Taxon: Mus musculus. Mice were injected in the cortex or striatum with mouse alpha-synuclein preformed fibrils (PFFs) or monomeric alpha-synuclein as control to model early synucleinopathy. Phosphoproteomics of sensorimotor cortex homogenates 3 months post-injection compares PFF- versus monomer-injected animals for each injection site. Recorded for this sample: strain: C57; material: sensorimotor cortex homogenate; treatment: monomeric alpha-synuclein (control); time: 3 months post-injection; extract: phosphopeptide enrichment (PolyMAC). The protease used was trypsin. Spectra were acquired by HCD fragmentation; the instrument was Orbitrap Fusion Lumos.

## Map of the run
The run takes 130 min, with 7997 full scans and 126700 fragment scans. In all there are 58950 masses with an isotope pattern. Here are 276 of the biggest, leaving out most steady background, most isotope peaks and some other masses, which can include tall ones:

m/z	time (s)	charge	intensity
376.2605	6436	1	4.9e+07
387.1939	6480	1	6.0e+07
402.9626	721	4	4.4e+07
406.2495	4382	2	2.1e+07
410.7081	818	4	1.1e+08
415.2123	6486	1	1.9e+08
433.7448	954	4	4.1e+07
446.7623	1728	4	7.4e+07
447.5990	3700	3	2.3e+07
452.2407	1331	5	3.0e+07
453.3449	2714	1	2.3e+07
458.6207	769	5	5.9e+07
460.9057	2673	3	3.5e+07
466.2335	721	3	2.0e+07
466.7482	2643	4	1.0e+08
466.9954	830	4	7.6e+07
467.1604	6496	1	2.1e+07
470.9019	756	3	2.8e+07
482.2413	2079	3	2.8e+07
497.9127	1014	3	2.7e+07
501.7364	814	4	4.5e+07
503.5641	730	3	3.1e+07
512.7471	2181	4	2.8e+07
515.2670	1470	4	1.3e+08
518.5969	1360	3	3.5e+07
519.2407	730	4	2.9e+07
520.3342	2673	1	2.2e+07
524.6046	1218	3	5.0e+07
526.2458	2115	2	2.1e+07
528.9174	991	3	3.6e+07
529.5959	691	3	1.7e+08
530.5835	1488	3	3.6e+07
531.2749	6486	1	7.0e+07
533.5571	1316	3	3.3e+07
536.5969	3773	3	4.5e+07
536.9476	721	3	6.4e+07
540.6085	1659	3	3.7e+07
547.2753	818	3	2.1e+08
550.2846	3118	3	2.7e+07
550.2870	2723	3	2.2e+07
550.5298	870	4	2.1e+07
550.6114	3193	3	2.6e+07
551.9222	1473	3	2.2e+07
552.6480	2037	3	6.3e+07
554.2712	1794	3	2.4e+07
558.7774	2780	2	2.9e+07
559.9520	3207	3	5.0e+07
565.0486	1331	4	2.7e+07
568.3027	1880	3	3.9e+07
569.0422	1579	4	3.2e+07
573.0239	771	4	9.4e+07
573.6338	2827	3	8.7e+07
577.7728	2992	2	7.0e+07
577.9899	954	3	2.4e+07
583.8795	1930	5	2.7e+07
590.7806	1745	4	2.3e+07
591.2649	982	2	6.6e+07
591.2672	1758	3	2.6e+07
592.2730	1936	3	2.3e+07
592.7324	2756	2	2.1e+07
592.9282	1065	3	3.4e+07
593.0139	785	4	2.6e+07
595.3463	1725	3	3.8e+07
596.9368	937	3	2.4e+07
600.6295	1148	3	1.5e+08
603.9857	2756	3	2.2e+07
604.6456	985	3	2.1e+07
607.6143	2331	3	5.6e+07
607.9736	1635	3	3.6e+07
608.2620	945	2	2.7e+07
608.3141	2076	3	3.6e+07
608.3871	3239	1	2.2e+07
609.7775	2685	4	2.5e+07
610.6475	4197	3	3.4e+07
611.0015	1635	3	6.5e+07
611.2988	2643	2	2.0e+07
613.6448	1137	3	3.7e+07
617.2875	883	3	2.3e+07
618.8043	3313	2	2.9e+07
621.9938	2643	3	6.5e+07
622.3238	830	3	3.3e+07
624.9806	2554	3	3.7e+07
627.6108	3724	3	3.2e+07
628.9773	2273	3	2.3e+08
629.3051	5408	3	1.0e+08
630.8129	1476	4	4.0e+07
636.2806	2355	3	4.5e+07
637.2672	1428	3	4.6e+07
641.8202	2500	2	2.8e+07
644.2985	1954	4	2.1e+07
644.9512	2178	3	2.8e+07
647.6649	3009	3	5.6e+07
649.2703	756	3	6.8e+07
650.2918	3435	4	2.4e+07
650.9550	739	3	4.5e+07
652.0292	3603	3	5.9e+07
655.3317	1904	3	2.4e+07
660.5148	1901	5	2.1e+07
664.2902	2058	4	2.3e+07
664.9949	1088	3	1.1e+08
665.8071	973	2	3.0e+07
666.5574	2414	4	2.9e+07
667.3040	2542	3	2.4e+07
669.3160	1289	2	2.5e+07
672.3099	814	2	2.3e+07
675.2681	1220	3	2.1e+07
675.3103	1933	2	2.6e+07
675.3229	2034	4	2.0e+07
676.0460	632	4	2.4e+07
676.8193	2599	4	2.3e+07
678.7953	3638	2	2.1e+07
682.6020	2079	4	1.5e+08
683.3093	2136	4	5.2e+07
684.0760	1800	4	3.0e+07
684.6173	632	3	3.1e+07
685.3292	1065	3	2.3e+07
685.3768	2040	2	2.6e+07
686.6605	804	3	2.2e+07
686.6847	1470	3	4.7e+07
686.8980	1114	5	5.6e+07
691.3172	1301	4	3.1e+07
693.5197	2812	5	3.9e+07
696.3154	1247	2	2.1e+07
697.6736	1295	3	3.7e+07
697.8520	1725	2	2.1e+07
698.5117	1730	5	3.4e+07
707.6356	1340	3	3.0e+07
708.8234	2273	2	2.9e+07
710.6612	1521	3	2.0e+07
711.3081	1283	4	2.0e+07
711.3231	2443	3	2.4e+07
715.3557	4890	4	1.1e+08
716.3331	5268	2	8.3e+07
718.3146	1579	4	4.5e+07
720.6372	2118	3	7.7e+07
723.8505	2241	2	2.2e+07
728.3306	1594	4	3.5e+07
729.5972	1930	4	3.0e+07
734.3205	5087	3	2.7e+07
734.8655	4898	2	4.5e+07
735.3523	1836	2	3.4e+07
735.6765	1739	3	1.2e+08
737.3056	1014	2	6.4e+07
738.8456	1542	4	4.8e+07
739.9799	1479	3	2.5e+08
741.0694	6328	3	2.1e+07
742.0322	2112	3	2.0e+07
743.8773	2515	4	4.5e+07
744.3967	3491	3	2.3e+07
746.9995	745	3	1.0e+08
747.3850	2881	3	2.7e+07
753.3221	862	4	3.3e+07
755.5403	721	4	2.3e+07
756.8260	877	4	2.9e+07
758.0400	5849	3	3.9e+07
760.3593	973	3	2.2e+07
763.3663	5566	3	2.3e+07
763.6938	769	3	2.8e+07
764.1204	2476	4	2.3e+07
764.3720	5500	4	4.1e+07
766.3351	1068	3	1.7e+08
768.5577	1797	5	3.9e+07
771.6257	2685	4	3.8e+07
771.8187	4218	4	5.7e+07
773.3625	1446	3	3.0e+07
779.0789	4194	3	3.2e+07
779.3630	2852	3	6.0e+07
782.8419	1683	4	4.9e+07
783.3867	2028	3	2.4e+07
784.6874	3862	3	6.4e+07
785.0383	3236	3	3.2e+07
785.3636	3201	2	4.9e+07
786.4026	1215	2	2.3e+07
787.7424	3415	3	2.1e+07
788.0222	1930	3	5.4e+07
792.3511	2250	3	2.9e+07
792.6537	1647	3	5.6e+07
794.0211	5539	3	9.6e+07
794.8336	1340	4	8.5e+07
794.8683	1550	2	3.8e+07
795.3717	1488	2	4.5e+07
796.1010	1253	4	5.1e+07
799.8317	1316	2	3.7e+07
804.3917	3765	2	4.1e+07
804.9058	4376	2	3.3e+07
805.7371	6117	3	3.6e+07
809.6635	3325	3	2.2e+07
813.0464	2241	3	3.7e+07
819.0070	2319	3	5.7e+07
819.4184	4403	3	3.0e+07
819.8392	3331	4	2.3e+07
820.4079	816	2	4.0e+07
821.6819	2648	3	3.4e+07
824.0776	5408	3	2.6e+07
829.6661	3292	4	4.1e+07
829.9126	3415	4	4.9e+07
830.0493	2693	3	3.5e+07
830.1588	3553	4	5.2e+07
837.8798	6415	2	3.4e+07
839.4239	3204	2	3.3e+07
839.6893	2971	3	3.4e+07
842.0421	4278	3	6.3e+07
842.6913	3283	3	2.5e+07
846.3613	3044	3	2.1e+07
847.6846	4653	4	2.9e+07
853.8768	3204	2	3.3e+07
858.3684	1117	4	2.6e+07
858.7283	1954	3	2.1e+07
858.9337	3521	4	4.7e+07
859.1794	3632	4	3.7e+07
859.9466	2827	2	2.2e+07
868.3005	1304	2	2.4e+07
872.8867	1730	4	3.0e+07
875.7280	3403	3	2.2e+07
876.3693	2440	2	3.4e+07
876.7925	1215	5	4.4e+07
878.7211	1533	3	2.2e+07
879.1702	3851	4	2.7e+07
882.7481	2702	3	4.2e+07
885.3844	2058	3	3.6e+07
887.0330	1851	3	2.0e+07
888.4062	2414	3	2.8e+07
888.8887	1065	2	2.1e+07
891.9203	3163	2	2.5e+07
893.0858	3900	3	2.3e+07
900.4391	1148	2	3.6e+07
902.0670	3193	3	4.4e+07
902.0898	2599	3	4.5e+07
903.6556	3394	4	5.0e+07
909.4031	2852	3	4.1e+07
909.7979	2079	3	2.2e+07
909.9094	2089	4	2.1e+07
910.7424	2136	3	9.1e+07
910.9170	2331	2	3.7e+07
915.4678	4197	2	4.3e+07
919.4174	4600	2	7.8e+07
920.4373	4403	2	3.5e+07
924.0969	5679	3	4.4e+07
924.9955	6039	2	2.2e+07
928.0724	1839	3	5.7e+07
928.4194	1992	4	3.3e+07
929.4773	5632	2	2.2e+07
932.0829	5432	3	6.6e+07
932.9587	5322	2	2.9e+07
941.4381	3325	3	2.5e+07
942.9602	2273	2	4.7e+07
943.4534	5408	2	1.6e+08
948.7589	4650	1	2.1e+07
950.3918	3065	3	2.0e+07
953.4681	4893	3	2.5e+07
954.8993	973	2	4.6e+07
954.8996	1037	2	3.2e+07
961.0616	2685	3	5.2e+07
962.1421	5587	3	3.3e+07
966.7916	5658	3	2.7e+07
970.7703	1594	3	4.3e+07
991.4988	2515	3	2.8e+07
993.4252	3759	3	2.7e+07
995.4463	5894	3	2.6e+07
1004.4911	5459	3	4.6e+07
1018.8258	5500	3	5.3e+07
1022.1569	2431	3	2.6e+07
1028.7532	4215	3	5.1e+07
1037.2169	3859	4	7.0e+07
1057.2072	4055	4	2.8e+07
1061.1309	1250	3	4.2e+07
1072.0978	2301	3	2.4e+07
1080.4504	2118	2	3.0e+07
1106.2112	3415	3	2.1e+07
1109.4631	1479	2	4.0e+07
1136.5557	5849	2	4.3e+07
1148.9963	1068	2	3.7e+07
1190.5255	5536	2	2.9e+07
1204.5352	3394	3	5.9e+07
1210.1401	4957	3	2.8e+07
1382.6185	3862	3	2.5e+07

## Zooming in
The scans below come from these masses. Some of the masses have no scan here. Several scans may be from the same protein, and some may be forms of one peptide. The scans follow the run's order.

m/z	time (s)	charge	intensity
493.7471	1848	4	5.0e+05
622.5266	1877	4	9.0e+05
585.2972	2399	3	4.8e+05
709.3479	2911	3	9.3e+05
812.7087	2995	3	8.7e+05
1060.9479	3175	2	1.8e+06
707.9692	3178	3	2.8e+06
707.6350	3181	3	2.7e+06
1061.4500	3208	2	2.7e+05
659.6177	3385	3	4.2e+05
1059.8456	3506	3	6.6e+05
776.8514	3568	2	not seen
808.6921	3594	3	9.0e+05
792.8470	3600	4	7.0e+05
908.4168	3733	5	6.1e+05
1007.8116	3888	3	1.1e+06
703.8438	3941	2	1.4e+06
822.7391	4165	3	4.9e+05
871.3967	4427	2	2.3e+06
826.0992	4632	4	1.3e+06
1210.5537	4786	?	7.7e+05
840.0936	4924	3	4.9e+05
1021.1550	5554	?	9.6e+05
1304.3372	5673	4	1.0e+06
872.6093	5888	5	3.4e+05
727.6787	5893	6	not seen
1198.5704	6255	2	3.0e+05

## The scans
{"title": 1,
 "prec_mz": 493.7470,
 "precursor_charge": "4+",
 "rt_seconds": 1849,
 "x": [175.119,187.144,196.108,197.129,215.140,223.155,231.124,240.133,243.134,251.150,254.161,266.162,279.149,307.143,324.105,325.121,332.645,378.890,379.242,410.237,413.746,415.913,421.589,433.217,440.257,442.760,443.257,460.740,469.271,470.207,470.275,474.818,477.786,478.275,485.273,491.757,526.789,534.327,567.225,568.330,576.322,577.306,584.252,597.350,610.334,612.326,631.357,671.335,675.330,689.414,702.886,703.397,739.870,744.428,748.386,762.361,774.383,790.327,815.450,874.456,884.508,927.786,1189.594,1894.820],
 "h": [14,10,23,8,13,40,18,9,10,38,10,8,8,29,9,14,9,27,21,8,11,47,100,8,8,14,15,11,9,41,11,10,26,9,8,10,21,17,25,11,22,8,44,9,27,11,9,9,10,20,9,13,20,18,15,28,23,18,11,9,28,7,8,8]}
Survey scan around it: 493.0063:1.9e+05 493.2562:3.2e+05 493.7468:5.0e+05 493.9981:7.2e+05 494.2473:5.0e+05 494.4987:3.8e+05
Sequence: KHIPRPPQLGS(+79.97)PNYC(+57.02)K (confidence 99%)
Fragment matches: b2 (266.162); y2 (307.143); y5-NH3 2+ (332.645); b3 (379.242); b8-NH3 2+ (469.271); y3 (470.207); b8 2+ (477.786); b9 2+ (534.327); y4-NH3 (567.225); internal PRPPQ (576.322); y4 (584.252); b11-H3PO4 2+ (597.350); internal PRPPQL (689.414); y13-H3PO4 2+ (748.386)

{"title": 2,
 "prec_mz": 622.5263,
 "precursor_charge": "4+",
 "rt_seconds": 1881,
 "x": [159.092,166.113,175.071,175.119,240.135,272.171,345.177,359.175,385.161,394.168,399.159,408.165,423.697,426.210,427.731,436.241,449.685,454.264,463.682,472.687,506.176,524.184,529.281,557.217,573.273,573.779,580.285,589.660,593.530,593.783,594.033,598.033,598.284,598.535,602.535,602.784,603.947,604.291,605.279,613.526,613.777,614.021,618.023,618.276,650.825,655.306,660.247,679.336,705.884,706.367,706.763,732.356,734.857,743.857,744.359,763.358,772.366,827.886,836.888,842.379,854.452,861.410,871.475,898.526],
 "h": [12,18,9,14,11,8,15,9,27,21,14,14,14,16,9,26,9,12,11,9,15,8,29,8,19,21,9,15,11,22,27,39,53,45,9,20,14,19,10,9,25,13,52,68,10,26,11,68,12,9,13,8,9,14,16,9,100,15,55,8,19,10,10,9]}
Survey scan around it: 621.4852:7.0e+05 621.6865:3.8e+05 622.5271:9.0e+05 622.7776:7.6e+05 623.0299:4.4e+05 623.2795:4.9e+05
Sequence: EARS(+79.97)PGHEGEGGGEWPGISGERR (confidence 99%)
Fragment matches: immonium W (159.092); y2 2+ (166.113); y1 (175.119); b7-H3PO4 2+ (359.175); b7-H2O 2+ (399.159); b7 2+ (408.165); b8-H3PO4 2+ (423.697); b4-H3PO4 (426.210); y8-NH3 2+ (427.731); y8 2+ (436.241); b8-H2O 2+ (463.682); b8 2+ (472.687); b4-H2O (506.176); b4 (524.184); y9 2+ (529.281); b6-H3PO4 (580.285); parent-H3PO4 4+ (598.033); parent-H3PO4 4+ iso1 (598.284); parent-H3PO4 4+ iso2 (598.535); y17 3+ (603.947); parent-H2O 4+ (618.023); parent-NH3 4+ (618.276); y12 2+ (650.825); y19 3+ (655.306); b6-H2O (660.247); y13 2+ (679.336); b14-H2O 2+ (706.763); y14-H2O 2+ (734.857); y14 2+ (743.857); y14 2+ iso1 (744.359); y15-H2O 2+ (763.358); y15 2+ (772.366); y16-H2O 2+ (827.886); y16 2+ (836.888); y8-NH3 (854.452); y8 (871.475)

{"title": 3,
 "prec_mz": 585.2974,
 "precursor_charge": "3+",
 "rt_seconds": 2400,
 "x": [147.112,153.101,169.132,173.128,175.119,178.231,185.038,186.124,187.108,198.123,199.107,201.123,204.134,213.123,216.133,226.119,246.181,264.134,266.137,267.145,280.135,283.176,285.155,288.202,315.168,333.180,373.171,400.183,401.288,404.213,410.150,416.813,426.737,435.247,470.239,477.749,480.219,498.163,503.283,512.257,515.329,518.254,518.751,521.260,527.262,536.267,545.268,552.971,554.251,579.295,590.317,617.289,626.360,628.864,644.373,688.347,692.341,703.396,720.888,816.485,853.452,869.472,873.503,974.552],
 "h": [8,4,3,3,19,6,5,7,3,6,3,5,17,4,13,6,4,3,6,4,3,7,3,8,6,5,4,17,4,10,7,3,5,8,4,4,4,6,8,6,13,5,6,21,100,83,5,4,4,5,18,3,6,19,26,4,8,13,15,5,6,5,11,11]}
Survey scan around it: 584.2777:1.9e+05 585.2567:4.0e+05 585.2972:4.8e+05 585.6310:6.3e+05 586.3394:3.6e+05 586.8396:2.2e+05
Sequence: SKS(+79.97)DPGKTGLLSVAEGK (confidence 98%)
Fragment matches: y1 (147.112); y2-H2O (186.124); y2-NH3 (187.108); b2-H2O (198.123); b2-NH3 (199.107); y2 (204.134); b2 (216.133); internal PGK (283.176); b3-H3PO4 (285.155); y3-H2O (315.168); y3 (333.180); b4-H3PO4 (400.183); y4 (404.213); b4 (498.163); y5 (503.283); b6-H3PO4 (554.251); parent-H2O 3+ (579.295); y6 (590.317); b12-H2O 2+ (617.289); y13 2+ (628.864); y7 (703.396); y15-H3PO4 2+ (720.888); y8 (816.485); y9 (873.503); y10 (974.552)

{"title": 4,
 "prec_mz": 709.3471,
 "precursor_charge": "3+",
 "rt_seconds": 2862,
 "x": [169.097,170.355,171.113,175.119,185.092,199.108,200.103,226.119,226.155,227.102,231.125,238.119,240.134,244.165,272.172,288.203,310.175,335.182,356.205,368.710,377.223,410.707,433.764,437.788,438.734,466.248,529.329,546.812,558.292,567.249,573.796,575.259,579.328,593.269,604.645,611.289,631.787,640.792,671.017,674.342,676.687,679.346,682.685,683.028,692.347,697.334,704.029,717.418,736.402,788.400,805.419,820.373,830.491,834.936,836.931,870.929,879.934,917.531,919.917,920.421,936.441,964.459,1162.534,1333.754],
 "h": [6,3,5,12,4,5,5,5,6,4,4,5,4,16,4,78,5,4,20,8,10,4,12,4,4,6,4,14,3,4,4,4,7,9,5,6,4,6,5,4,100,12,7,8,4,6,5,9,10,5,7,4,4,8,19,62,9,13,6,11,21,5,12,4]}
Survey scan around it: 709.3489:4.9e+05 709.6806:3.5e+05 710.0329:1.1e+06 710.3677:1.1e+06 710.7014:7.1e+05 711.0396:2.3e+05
Sequence: AQRPPEGMS(+79.97)PELPPRDLR (confidence 99%)
Fragment matches: y1 (175.119); internal PE-CO (199.108); b2 (200.103); internal PE (227.102); y2 (288.203); b3 (356.205); y6-NH3 2+ (368.710); y6 2+ (377.223); y7 2+ (433.764); y9 2+ (546.812); internal PPRDL (579.328); parent-H3PO4 3+ (676.687); b6 (679.346); y14-H3PO4 2+ (788.400); y15-H3PO4 2+ (836.931); b16-H3PO4 2+ (870.929); b16 2+ (919.917); b16 2+ iso1 (920.421); b9-H3PO4 (936.441); b11-H3PO4 (1162.534)

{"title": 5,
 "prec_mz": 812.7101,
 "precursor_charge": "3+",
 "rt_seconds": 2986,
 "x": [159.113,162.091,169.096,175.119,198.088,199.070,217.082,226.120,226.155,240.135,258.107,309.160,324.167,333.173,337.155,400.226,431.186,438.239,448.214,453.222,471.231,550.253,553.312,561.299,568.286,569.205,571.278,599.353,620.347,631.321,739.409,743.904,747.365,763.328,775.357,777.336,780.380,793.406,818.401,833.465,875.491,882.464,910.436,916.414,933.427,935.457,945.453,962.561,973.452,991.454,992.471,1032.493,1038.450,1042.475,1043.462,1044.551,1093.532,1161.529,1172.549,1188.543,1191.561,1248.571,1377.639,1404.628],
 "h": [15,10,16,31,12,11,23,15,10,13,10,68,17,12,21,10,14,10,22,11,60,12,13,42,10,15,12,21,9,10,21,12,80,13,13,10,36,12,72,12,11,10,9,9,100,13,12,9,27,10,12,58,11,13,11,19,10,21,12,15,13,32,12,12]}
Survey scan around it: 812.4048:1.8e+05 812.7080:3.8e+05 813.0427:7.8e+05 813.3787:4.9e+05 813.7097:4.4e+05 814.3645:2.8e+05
Sequence: SARSS(+79.97)PPPLSGASEVDAGELGSER (confidence 75%); alternatively SARS(+79.97)SPPPLSGASEVDAGELGSER (confidence 20%); alternatively S(+79.97)ARSSPPPLSGASEVDAGELGSER (confidence 5%)
Fragment matches, assuming the first: y1 (175.119); internal SE-H2O (199.070); internal SE (217.082); internal AGE (258.107); b7-H3PO4 2+ (333.173); y4-NH3 (431.186); b9-H3PO4 2+ (438.239); y4 (448.214); b5-H3PO4 (471.231); b11-H2O 2+ (550.253); y5 (561.299); b6-H3PO4 (568.286); b5 (569.205); y7 (747.365); y8 (818.401); y9-NH3 (916.414); y9 (933.427); a9 (945.453); b9 (973.452); y10 (1032.493); b10-H2O (1042.475); b10-NH3 (1043.462); y11 (1161.529); b12 (1188.543); y12 (1248.571); b14 (1404.628)

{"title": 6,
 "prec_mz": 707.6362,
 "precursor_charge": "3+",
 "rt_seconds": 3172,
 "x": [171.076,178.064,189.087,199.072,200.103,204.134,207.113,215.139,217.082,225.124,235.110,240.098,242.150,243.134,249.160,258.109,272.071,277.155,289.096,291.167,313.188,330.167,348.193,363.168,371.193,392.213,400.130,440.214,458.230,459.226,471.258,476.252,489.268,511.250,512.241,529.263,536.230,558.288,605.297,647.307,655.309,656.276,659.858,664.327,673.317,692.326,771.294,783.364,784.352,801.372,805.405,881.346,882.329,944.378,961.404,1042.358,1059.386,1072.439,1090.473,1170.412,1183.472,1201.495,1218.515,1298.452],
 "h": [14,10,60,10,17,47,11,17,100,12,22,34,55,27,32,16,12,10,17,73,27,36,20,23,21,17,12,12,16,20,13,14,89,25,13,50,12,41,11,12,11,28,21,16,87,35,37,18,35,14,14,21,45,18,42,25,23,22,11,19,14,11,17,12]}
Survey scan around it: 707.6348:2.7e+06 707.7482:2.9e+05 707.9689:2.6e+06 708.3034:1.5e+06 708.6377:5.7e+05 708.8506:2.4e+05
Sequence: SELQAYIEQC(+57.02)QDS(+79.97)PTSGK (confidence 99%)
Fragment matches: a2 (189.087); b2-H2O (199.072); internal QA (200.103); y2 (204.134); internal AY-CO (207.113); internal EL-CO (215.139); b2 (217.082); internal EL-H2O (225.124); internal AY (235.110); internal EQ-H2O (240.098); internal LQ (242.150); internal EL (243.134); internal YI-CO (249.160); internal EQ (258.109); internal YI (277.155); internal QC(+57.02) (289.096); y3 (291.167); internal LQA (313.188); b3 (330.167); internal AYI (348.193); internal QAY (363.168); internal ELQ (371.193); y4 (392.213); b4-H2O (440.214); b4 (458.230); y5-H2O (471.258); internal LQAY (476.252); y5 (489.268); b5-H2O (511.250); b5-NH3 (512.241); b5 (529.263); y6-H3PO4 (558.288); a6 (664.327); y7-H3PO4 (673.317); b6 (692.326); y7 (771.294); y8-H3PO4 (801.372); b7 (805.405); y8-H2O (881.346); y8-NH3 (882.329); y9-H3PO4 (961.404); y9-NH3 (1042.358); y9 (1059.386); y10-NH3 (1170.412); y11-H3PO4 (1218.515)

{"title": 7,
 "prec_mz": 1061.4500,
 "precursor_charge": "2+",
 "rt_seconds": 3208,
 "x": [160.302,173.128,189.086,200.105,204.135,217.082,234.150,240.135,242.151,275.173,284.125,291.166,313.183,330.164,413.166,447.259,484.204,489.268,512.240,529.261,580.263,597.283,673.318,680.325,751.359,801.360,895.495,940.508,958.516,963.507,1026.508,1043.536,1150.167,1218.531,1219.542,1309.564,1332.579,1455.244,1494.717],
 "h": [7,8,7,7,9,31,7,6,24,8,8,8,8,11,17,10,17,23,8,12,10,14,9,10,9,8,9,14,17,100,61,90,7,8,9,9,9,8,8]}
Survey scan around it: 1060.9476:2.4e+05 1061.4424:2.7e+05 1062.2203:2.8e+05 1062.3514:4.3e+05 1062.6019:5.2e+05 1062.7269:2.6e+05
Sequence: SELQAYIEQC(+57.02)QDS(+79.97)PTSGK via the M+1 peak (confidence 90%)
Fragment matches: a2 (189.086); y2 (204.135); b2 (217.082); y3 (291.166); b3 (330.164); y5 (489.268); b5-NH3 (512.240); b5 (529.261); y7-H3PO4 (673.318); b11-H2O (1332.579)

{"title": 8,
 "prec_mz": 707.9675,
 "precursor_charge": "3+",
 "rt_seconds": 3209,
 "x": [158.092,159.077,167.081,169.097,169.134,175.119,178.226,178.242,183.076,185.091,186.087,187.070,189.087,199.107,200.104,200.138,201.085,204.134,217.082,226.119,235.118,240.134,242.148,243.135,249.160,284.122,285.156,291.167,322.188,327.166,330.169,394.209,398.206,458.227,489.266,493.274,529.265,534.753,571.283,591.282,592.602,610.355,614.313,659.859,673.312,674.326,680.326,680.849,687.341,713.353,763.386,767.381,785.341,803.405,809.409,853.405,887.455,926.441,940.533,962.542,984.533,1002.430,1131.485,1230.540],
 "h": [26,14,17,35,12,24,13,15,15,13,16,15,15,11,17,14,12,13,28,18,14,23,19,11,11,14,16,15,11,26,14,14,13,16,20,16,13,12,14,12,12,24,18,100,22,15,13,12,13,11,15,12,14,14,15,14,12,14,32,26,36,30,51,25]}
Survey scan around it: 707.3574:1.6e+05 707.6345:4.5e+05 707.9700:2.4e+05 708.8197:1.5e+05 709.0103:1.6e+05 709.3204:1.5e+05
Sequence: SELQAYIEQC(+57.02)QDS(+79.97)PTSGK via the M+1 peak (confidence 70%)
Fragment matches: a2 (189.087); y2 (204.134); b2 (217.082); y3 (291.167); b3 (330.169); b4 (458.227); y5 (489.266); b5 (529.265); y7-H3PO4 (673.312); b6-H2O (674.326)

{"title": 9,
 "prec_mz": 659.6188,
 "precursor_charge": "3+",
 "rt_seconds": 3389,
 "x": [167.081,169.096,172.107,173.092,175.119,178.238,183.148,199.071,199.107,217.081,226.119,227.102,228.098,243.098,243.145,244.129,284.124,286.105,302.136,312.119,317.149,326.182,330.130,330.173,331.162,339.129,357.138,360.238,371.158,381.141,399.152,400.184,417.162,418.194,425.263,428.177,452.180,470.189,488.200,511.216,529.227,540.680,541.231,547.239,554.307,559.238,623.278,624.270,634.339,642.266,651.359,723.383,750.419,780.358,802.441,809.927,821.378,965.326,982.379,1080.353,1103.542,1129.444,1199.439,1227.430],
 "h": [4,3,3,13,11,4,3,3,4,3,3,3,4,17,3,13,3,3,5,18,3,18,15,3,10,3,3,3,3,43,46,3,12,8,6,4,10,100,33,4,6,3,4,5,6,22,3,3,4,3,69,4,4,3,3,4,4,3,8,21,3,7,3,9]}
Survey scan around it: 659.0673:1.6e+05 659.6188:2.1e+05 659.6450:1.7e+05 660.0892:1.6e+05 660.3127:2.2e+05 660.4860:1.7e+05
Sequence: S(+79.97)SIHSEEDDFVPELHR (confidence 60%); alternatively SSIHS(+79.97)EEDDFVPELHR (confidence 20%); alternatively SS(+79.97)IHSEEDDFVPELHR (confidence 15%)
Fragment matches, assuming the first: y1 (175.119); y5 2+ (326.182); y3 (425.263); b9 2+ (540.680); y4 (554.307); b6-H3PO4 (623.278); y5-NH3 (634.339); y5 (651.359); y6 (750.419); b8 (965.326); b9-H3PO4 (982.379); b9 (1080.353); b10-H3PO4 (1129.444); b10 (1227.430)

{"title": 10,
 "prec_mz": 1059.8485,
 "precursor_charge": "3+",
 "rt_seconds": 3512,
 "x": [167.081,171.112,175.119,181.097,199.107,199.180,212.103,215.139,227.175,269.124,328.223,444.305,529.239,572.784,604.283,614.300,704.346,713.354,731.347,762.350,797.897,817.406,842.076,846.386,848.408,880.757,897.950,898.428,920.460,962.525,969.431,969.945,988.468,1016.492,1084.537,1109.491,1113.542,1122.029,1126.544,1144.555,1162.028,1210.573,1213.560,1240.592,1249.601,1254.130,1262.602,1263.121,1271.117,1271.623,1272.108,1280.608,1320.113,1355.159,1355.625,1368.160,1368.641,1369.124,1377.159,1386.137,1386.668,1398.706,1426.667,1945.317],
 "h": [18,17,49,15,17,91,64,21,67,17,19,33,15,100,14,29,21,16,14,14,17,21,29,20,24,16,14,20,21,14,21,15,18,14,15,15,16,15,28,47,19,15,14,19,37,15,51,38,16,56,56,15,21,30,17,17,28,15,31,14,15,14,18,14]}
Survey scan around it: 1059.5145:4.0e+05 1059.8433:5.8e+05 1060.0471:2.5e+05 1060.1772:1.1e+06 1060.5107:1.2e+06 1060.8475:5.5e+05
Sequence: LLTPNPGYGTQVGTSPAPTT(+79.97)PTEEEDLRR (confidence 85%)
Fragment matches: y1 (175.119); a2 (199.180); b2 (227.175); internal NPG (269.124); b3 (328.223); y3 (444.305); internal PNPGY (529.239); y9 2+ (572.784); y10-H3PO4 2+ (614.300); y12-H3PO4 2+ (713.354); y12 2+ (762.350); y6 (817.406); y14 2+ (846.386); y9-H2O (1126.544); y9 (1144.555); y24-H3PO4 2+ (1271.117); y24 2+ (1320.113)

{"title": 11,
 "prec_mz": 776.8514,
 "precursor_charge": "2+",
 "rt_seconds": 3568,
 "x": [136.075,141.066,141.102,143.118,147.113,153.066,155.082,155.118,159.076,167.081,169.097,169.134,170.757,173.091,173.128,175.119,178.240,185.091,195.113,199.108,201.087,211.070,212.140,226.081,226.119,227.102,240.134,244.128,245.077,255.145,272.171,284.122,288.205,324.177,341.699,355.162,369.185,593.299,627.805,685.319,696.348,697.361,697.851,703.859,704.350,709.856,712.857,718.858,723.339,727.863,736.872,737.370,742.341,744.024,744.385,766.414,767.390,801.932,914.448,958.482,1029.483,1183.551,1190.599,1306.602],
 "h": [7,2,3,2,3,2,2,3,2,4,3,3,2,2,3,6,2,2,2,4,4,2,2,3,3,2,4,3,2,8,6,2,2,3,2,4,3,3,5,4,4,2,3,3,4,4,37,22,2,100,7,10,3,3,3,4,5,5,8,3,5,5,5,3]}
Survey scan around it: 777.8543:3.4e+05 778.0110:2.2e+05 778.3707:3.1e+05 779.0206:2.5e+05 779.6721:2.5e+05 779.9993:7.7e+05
Sequence: LSS(+79.97)RDFAFYNPR (confidence 90%); alternatively LS(+79.97)SRDFAFYNPR (confidence 10%)
Fragment matches, assuming the first: immonium Y (136.075); a2 (173.128); y1 (175.119); y2-NH3 (255.145); y2 (272.171); y3-NH3 (369.185); y9 2+ (593.299); y10-H3PO4 2+ (627.805); y5 (696.348); parent-H3PO4 2+ (727.863); y6 (767.390); y7 (914.448); y8 (1029.483); b10-H3PO4 (1183.551)

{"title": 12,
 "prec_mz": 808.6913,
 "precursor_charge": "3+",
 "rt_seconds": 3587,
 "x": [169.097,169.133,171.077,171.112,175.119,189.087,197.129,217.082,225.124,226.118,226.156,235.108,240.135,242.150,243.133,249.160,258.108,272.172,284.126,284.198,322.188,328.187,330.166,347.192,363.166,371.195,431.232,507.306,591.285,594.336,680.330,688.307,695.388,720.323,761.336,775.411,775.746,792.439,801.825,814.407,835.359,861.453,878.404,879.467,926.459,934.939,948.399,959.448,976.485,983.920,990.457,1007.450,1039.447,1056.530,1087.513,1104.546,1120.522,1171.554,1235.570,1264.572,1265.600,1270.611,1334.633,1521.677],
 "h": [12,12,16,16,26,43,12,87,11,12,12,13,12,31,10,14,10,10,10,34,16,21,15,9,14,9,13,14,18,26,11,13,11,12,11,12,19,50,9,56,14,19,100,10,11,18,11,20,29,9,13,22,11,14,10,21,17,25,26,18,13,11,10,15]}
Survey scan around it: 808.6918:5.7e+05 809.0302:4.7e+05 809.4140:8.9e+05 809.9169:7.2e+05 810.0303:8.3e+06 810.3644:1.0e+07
Relative to scan 6, the neutral mass is about 303.17 Da heavier. The peaks in common include that scan's b2 and b3. Shifted by that mass: that scan's y2 to 507.306 (y4 here), y3 to 594.336 (y5 here), y4 to 695.388 (y6 here), y5 to 792.439 (y7 here).
Sequence: SELQAYIEQC(+57.02)QDS(+79.97)PTSGKFR (confidence 99%)
Fragment matches: y1 (175.119); a2 (189.087); b2 (217.082); internal EL-H2O (225.124); internal AY (235.108); internal LQ (242.150); internal EL (243.133); internal EQ (258.108); y2 (322.188); b3 (330.166); internal QAY (363.166); internal ELQ (371.195); y8-H3PO4 2+ (431.232); y4 (507.306); y5 (594.336); y6 (695.388); y13-H3PO4 2+ (761.336); y7-NH3 (775.411); y7 (792.439); y13-NH3 2+ (801.825); y8-H3PO4 (861.453); y16-H3PO4 2+ (934.939); y15 2+ (948.399); y8 (959.448); y9-H3PO4 (976.485); y16 2+ (983.920); y17-NH3 2+ (1039.447); y10-H3PO4 (1104.546); y11-H3PO4 (1264.572); y13-H3PO4 (1521.677)
Likely co-fragmented peptide: AVLVDLEPGTM(+15.99)DSVR (2+), giving b2 (171.112); b3 (284.198); y8 (878.404); y9 (1007.450); y12 (1334.633)

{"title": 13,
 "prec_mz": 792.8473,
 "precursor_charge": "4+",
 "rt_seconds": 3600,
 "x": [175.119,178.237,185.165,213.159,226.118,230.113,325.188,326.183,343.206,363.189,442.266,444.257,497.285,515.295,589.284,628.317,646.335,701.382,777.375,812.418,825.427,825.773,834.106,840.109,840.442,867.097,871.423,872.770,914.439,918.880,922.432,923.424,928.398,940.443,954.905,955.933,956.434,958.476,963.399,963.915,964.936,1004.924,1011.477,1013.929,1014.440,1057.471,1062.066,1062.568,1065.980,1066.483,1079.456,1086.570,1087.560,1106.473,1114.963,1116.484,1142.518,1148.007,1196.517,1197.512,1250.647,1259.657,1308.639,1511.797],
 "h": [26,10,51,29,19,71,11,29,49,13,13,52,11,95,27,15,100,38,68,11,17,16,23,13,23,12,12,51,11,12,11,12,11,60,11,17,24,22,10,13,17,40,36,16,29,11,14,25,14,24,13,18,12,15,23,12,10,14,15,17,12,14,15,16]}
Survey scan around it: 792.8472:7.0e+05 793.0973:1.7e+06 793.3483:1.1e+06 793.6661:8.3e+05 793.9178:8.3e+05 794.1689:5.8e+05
Sequence: DKAHHPLSGS(+79.97)PEENSSTATMAYMMATPAR (confidence 55%); alternatively DKAHHPLS(+79.97)GSPEENSSTATMAYMMATPAR (confidence 15%); alternatively DKAHHPLSGSPEENSS(+79.97)TATMAYMMATPAR (confidence 5%); alternatively DKAHHPLSGSPEENS(+79.97)STATMAYMMATPAR (confidence 5%)
Fragment matches, assuming the first: y1 (175.119); b2-H2O (226.118); y3-NH3 (326.183); y3 (343.206); y4 (444.257); y5-H2O (497.285); y5 (515.295); b5 (589.284); y6-H2O (628.317); y6 (646.335); y7 (777.375); b17-H2O 2+ (918.880); y8-H2O (922.432); y8 (940.443); b18 2+ (963.399); b19-H3PO4 2+ (964.936); b19-H2O 2+ (1004.924); y9 (1011.477); b19 2+ (1013.929); b21-H3PO4 2+ (1065.980); b21-H3PO4 2+ iso1 (1066.483); b20 2+ (1079.456); b21 2+ (1114.963); y10 (1142.518)

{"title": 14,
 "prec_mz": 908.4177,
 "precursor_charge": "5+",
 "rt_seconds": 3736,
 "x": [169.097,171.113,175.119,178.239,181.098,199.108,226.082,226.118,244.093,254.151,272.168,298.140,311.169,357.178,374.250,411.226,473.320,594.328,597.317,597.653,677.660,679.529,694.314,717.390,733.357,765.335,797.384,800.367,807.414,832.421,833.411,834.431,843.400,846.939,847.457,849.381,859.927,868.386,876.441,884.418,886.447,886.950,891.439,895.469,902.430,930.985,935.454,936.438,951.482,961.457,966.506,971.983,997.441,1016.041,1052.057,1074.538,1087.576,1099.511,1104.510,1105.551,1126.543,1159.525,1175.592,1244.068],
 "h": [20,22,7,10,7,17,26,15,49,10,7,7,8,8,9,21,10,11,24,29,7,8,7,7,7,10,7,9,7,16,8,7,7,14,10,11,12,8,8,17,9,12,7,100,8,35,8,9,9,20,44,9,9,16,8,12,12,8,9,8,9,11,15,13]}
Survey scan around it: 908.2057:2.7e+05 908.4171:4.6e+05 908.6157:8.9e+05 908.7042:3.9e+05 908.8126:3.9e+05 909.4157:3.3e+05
Sequence: ENIPT(+79.97)PALEPQTTVIHNPDGNKESTES(+79.97)SNTTIEDEDVKAR via the M+1 peak (confidence 15%); alternatively ENIPT(+79.97)PALEPQTTVIHNPDGNKESTESS(+79.97)NTTIEDEDVKAR via the M+1 peak (confidence 15%); alternatively ENIPT(+79.97)PALEPQTTVIHNPDGNKES(+79.97)TESSNTTIEDEDVKAR via the M+1 peak (confidence 10%); alternatively ENIPT(+79.97)PALEPQTTVIHNPDGNKEST(+79.97)ESSNTTIEDEDVKAR via the M+1 peak (confidence 10%)
Fragment matches, assuming the first: y1 (175.119); b2-H2O (226.082); b2 (244.093); b3 (357.178); y3 (374.250); internal PALE (411.226); y4 (473.320); y6 (717.390); y7 (832.421); b16-H2O 2+ (902.430); y8 (961.457); y9 (1074.538); y10 (1175.592)

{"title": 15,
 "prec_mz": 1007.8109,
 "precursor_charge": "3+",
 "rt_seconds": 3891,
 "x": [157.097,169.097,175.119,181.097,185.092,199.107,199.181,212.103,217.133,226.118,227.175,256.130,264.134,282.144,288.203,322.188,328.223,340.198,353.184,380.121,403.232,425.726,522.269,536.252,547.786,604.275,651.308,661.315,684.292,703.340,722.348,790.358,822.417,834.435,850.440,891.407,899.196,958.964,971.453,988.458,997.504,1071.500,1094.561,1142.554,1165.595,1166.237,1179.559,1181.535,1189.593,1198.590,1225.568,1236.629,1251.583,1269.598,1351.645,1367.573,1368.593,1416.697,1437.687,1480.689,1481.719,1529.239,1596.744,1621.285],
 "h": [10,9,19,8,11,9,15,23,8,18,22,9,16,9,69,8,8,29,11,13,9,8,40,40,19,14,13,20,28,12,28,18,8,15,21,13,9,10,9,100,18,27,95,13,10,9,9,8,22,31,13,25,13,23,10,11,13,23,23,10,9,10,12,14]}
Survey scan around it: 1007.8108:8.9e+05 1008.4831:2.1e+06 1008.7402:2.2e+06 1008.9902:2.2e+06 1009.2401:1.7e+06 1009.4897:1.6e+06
Against scan 10, the neutral mass is about 156.11 Da lighter. Shared peaks include scan 10's b2, b3 and y1. Moved by the same mass, divided by the ion's charge: scan 10's y9 to 988.458 (y8 here), y12 2+ to 684.292 (y11 2+ here).
Sequence: LLTPNPGYGTQVGTSPAPTT(+79.97)PTEEEDLR (confidence 90%)
Fragment matches: y1 (175.119); a2 (199.181); b2 (227.175); internal SPA (256.130); y2 (288.203); b3 (328.223); internal SPAP (353.184); internal PTT(+79.97) (380.121); y3 (403.232); y9-H3PO4 2+ (536.252); internal PGYGTQ (604.275); y5 (661.315); y11 2+ (684.292); y6 (790.358); y7 (891.407); y8 (988.458); b10-NH3 (997.504); y9-H3PO4 (1071.500); y11-H3PO4 (1269.598); y11 (1367.573); y13-H3PO4 (1437.687)

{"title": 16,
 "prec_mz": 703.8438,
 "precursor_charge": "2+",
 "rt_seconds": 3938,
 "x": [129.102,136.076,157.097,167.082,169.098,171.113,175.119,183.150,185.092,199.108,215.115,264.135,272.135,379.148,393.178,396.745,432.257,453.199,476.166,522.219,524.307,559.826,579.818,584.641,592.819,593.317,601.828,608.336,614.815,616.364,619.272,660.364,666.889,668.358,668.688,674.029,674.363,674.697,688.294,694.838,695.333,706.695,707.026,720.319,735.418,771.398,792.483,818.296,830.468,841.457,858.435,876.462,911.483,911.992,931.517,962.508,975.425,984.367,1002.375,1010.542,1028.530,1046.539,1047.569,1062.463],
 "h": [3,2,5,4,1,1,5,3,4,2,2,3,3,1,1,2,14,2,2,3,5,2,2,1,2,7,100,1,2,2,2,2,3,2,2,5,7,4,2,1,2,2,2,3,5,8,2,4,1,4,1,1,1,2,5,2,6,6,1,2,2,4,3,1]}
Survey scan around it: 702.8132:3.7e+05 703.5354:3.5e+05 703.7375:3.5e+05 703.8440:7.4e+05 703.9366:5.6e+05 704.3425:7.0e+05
Sequence: TLRGPS(+79.97)EGPSLGR (confidence 35%); alternatively T(+79.97)LRGPSEGPSLGR (confidence 15%)
Fragment matches, assuming the first: y1 (175.119); y2-NH3 (215.115); y4 (432.257); parent-H2O 2+ (694.838); parent-NH3 2+ (695.333); b9 (975.425); b10 (1062.463)

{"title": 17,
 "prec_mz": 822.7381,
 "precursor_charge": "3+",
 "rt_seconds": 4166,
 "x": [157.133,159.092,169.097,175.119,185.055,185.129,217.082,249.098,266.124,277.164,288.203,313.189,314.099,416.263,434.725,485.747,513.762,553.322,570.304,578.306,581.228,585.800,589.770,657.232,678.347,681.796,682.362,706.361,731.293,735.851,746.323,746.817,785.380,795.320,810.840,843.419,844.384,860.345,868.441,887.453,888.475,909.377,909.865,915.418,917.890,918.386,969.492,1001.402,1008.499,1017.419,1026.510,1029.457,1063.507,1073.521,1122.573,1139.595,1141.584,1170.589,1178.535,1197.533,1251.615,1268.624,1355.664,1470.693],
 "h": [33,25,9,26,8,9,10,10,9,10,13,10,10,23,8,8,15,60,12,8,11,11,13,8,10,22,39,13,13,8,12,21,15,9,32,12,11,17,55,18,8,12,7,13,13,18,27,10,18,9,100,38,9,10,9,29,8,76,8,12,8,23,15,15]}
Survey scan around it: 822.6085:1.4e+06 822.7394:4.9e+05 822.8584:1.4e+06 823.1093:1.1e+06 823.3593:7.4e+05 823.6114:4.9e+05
Sequence: RGNAGDC(+57.02)LANPAVPWGQGVEIER (confidence 90%)
Fragment matches: immonium W (159.092); y1 (175.119); y10 2+ (585.800); b7 (731.293); b8 (844.384); y8 (887.453); b9 (915.418); b10 (1029.457); y9 (1073.521); y10 (1170.589); b12 (1197.533)

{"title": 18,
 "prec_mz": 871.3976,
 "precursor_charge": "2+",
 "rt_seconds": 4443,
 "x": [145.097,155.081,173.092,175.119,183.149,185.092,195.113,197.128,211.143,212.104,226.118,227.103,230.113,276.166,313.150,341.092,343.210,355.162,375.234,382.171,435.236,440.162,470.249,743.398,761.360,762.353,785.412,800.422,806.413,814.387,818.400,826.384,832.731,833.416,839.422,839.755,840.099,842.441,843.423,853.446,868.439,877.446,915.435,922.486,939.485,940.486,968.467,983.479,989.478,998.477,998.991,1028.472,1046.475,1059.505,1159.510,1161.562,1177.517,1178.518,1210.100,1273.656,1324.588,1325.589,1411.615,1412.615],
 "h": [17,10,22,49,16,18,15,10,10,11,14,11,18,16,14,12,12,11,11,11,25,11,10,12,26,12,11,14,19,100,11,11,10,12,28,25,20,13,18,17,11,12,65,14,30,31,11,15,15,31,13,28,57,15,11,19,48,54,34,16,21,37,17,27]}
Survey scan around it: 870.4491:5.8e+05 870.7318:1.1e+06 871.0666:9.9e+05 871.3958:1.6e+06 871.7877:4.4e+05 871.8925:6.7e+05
Sequence: TAGTSFMMTPY(+79.97)VVTR (confidence 90%)
Fragment matches: a2 (145.097); b2-H2O (155.081); b2 (173.092); y1 (175.119); b3-H2O (212.104); b3 (230.113); y2 (276.166); b4-H2O (313.150); y3 (375.234); internal PY(+79.97)V (440.162); y6 (814.387); y7 (915.435); y8-H2O (1028.472); y8 (1046.475); y9-H2O (1159.510); y9 (1177.517); y9 iso1 (1178.518); y10 (1324.588); y11 (1411.615); y11 iso1 (1412.615)

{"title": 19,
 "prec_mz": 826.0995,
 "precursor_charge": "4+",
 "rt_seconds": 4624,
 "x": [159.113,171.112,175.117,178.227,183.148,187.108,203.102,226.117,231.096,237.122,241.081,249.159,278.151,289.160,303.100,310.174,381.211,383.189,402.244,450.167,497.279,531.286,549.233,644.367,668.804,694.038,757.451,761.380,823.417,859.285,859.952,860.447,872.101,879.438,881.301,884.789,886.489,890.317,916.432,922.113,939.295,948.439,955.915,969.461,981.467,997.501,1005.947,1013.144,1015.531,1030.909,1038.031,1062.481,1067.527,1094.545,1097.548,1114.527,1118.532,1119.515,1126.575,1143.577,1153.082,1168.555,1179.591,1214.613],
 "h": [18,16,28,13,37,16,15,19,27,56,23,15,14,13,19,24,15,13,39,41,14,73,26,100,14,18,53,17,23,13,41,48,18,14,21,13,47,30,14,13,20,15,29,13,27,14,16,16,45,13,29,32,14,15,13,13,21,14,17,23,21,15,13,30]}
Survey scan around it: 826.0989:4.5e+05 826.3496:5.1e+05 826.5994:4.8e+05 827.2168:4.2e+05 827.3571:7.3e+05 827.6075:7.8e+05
Sequence: SVVNS(+79.97)PHHS(+79.97)TQS(+79.97)DTC(+57.02)PLAQEEILEINR (confidence 25%); alternatively SVVNS(+79.97)PHHS(+79.97)T(+79.97)QSDTC(+57.02)PLAQEEILEINR (confidence 15%); alternatively SVVNS(+79.97)PHHST(+79.97)QS(+79.97)DTC(+57.02)PLAQEEILEINR (confidence 15%); alternatively SVVNS(+79.97)PHHSTQS(+79.97)DT(+79.97)C(+57.02)PLAQEEILEINR (confidence 5%)
Fragment matches, assuming the first: a2 (159.113); y1 (175.117); b2 (187.108); y2 (289.160); b4-NH3 (383.189); y3 (402.244); y4 (531.286); y5 (644.367); y6 (757.451); b14 2+ (859.285); y7 (886.489); b15-H3PO4 2+ (890.317); b15 2+ (939.295); y8 (1015.531); y9-NH3 (1126.575)

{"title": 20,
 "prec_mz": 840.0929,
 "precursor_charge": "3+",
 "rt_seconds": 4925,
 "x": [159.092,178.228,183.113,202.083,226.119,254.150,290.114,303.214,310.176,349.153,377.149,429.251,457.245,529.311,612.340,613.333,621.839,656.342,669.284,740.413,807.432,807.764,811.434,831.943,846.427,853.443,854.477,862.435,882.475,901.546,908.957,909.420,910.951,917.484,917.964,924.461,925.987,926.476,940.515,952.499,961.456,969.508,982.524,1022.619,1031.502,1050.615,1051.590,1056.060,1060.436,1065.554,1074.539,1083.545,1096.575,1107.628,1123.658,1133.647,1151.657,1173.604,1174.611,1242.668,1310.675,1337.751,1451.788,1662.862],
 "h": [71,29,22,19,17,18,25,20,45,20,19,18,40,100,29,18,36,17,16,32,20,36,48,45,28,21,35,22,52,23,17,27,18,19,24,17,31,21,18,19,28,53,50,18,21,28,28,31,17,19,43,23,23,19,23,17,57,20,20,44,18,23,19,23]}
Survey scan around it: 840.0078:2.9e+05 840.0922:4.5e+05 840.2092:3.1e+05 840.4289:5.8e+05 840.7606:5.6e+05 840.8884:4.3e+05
Sequence: (-17.03)-QVVFLQRPVTWNSAAQT(+79.97)PERK (confidence 99%)
Fragment matches: immonium W (159.092); a2 (183.113); internal NS (202.083); y2 (303.214); b3 (310.176); a4 (429.251); b4 (457.245); y4 (529.311); y5-H3PO4 (612.340); y6-H3PO4 (740.413); parent-H3PO4 3+ (807.432); parent-H3PO4 3+ iso1 (807.764); y7-H3PO4 (811.434); b15-H2O 2+ (831.943); b7 (854.477); y8-H3PO4 (882.475); y7 (909.420); y15 2+ (910.951); y16-H3PO4 2+ (925.987); y9-H3PO4 (969.508); y17-H3PO4 2+ (982.524); a9 (1022.619); y17 2+ (1031.502); b9 (1050.615); y18-H3PO4 2+ (1056.060); y10-H3PO4 (1083.545); a10 (1123.658); b10-H2O (1133.647); b10 (1151.657); b11 (1337.751); b12 (1451.788); b15-H2O (1662.862)

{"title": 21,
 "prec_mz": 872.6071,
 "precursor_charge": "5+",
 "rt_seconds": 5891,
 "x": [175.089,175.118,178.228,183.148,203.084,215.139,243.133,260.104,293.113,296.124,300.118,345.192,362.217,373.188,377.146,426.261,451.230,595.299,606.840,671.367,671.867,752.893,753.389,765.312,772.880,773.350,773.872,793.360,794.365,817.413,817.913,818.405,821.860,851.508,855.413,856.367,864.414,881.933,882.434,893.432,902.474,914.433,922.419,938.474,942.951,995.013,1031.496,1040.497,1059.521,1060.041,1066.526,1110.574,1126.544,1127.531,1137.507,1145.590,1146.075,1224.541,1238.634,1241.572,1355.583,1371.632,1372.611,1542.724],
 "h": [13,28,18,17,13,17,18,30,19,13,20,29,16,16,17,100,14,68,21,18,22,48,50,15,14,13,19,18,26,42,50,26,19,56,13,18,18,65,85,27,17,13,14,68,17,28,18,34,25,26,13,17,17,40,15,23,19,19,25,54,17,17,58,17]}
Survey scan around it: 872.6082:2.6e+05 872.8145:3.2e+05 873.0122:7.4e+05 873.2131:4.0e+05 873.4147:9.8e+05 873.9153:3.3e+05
Sequence: LPPIHQFS(+79.97)IES(+79.97)DTDLSETAELIEEYEVFDPTRPRPK (confidence 30%); alternatively LPPIHQFS(+79.97)IESDTDLS(+79.97)ETAELIEEYEVFDPTRPRPK (confidence 25%); alternatively LPPIHQFS(+79.97)IESDT(+79.97)DLSETAELIEEYEVFDPTRPRPK (confidence 15%); alternatively LPPIHQFSIES(+79.97)DTDLS(+79.97)ETAELIEEYEVFDPTRPRPK (confidence 5%)
Fragment matches, assuming the first: a2 (183.148); y7 2+ (426.261); y10 2+ (606.840); y11 2+ (671.367); y11 2+ iso1 (671.867); y12 2+ (752.893); y12 2+ iso1 (753.389); y13 2+ (817.413); y13 2+ iso1 (817.913); b14-H3PO4 2+ (821.860); y7 (851.508); y14 2+ (881.933); y14 2+ iso1 (882.434); b8-H3PO4 (902.474); y15 2+ (938.474); y16 2+ (995.013); b34 3+ (1372.611)

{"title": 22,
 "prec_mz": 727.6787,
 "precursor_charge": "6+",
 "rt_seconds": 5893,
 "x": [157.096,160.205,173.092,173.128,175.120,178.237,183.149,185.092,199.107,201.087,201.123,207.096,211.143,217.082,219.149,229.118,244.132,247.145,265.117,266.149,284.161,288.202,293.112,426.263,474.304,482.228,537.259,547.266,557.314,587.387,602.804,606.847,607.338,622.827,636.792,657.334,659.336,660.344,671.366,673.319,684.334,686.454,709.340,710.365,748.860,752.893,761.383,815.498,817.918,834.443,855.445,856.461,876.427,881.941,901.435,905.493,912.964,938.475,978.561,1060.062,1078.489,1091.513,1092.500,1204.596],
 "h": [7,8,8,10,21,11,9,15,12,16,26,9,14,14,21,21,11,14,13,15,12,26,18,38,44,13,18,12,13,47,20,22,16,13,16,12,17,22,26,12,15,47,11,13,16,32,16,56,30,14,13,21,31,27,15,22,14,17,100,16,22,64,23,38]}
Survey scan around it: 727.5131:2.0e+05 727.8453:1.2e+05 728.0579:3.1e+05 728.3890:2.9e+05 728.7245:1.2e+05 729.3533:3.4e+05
Sequence: LPPIHQFS(+79.97)IESDTDLS(+79.97)ETAELIEEYEVFDPTRPRPK via the M+2 peak (confidence 15%); alternatively LPPIHQFS(+79.97)IES(+79.97)DTDLSETAELIEEYEVFDPTRPRPK via the M+2 peak (confidence 15%); alternatively LPPIHQFS(+79.97)IESDT(+79.97)DLSETAELIEEYEVFDPTRPRPK via the M+2 peak (confidence 10%); alternatively LPPIHQFS(+79.97)IESDTDLSET(+79.97)AELIEEYEVFDPTRPRPK via the M+2 peak (confidence 10%)
Fragment matches, assuming the first: a2 (183.149); b2 (211.143); y7 2+ (426.263); y9 2+ (557.314); y10 2+ (606.847); y11 2+ (671.366); y12 2+ (752.893); y14 2+ (881.941); y15 2+ (938.475)

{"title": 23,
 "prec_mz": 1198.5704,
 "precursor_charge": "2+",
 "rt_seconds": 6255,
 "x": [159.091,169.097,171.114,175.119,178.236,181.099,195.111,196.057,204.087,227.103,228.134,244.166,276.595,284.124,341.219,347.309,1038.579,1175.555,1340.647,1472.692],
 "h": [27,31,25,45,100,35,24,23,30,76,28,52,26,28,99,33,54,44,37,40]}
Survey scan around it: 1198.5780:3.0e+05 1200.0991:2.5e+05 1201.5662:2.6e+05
Sequence: not identified

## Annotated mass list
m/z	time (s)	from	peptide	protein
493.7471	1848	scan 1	KHIPRPPQLGS(+79.97)PNYC(+57.02)K	Kcnc1
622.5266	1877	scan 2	EARS(+79.97)PGHEGEGGGEWPGISGERR	Lmtk3
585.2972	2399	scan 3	SKS(+79.97)DPGKTGLLSVAEGK	Arhgap32
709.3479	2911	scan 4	AQRPPEGMS(+79.97)PELPPRDLR	Lmtk3
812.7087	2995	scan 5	SARSS(+79.97)PPPLSGASEVDAGELGSER (site uncertain)	Dpy19l1
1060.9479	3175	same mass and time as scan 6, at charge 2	SELQAYIEQC(+57.02)QDS(+79.97)PTSGK	Mcoln1
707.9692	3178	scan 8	SELQAYIEQC(+57.02)QDS(+79.97)PTSGK via the M+1 peak (uncertain)	Mcoln1, if the peptide is right
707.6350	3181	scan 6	SELQAYIEQC(+57.02)QDS(+79.97)PTSGK	Mcoln1
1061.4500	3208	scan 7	SELQAYIEQC(+57.02)QDS(+79.97)PTSGK via the M+1 peak	Mcoln1
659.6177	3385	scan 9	S(+79.97)SIHSEEDDFVPELHR (site uncertain)	Arhgap32
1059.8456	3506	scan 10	LLTPNPGYGTQVGTSPAPTT(+79.97)PTEEEDLRR	Mcoln1
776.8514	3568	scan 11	LSS(+79.97)RDFAFYNPR (site uncertain)	Arhgap32
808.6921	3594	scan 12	SELQAYIEQC(+57.02)QDS(+79.97)PTSGKFR	Mcoln1
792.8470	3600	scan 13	DKAHHPLSGS(+79.97)PEENSSTATMAYMMATPAR (site uncertain)	Arhgap32
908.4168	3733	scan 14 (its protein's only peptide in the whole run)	ENIPT(+79.97)PALEPQTTVIHNPDGNKESTES(+79.97)SNTTIEDEDVKAR via the M+1 peak (only a guess)	Camk2d, if the peptide is right (rests on one peptide)
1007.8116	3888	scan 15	LLTPNPGYGTQVGTSPAPTT(+79.97)PTEEEDLR	Mcoln1
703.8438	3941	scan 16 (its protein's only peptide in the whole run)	TLRGPS(+79.97)EGPSLGR (only a guess)	Aff1, if the peptide is right (rests on one peptide)
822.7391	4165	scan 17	RGNAGDC(+57.02)LANPAVPWGQGVEIER	Gria2
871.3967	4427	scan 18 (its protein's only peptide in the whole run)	TAGTSFMMTPY(+79.97)VVTR	Mapk10 (or a close relative) (rests on one peptide)
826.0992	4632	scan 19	SVVNS(+79.97)PHHS(+79.97)TQS(+79.97)DTC(+57.02)PLAQEEILEINR (only a guess)	Kcnc1, if the peptide is right
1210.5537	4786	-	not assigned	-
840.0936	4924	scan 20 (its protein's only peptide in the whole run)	(-17.03)-QVVFLQRPVTWNSAAQT(+79.97)PERK	Rftn2 (rests on one peptide)
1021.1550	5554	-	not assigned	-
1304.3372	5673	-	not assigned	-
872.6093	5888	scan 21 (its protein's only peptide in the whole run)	LPPIHQFS(+79.97)IES(+79.97)DTDLSETAELIEEYEVFDPTRPRPK (only a guess)	Ak5, if the peptide is right (rests on one peptide)
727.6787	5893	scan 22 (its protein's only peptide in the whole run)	LPPIHQFS(+79.97)IESDTDLS(+79.97)ETAELIEEYEVFDPTRPRPK via the M+2 peak (only a guess)	Ak5, if the peptide is right (rests on one peptide)
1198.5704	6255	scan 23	not assigned	-

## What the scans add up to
- Scans 2 and 4: 2 peptides of non-specific serine/threonine protein kinase (Lmtk3, A0A3B2WCD2). These scans cover residues 224-241 and 874-896 of its 1446 residues.
- Scans 3, 9, 11 and 13: 4 peptides of Rho GTPase-activating protein 32 (Arhgap32, Q811P8). These scans cover residues 43-58, 1246-1274, 1687-1698 and 1797-1813 of its 2089 residues.
- Scans 6, 7, 10, 12 and 15: 4 peptides of Mucolipin-1 (Mcoln1, Q99J21). These scans cover residues 15-43 and 535-554 of its 580 residues. Scan 8 may belong here too.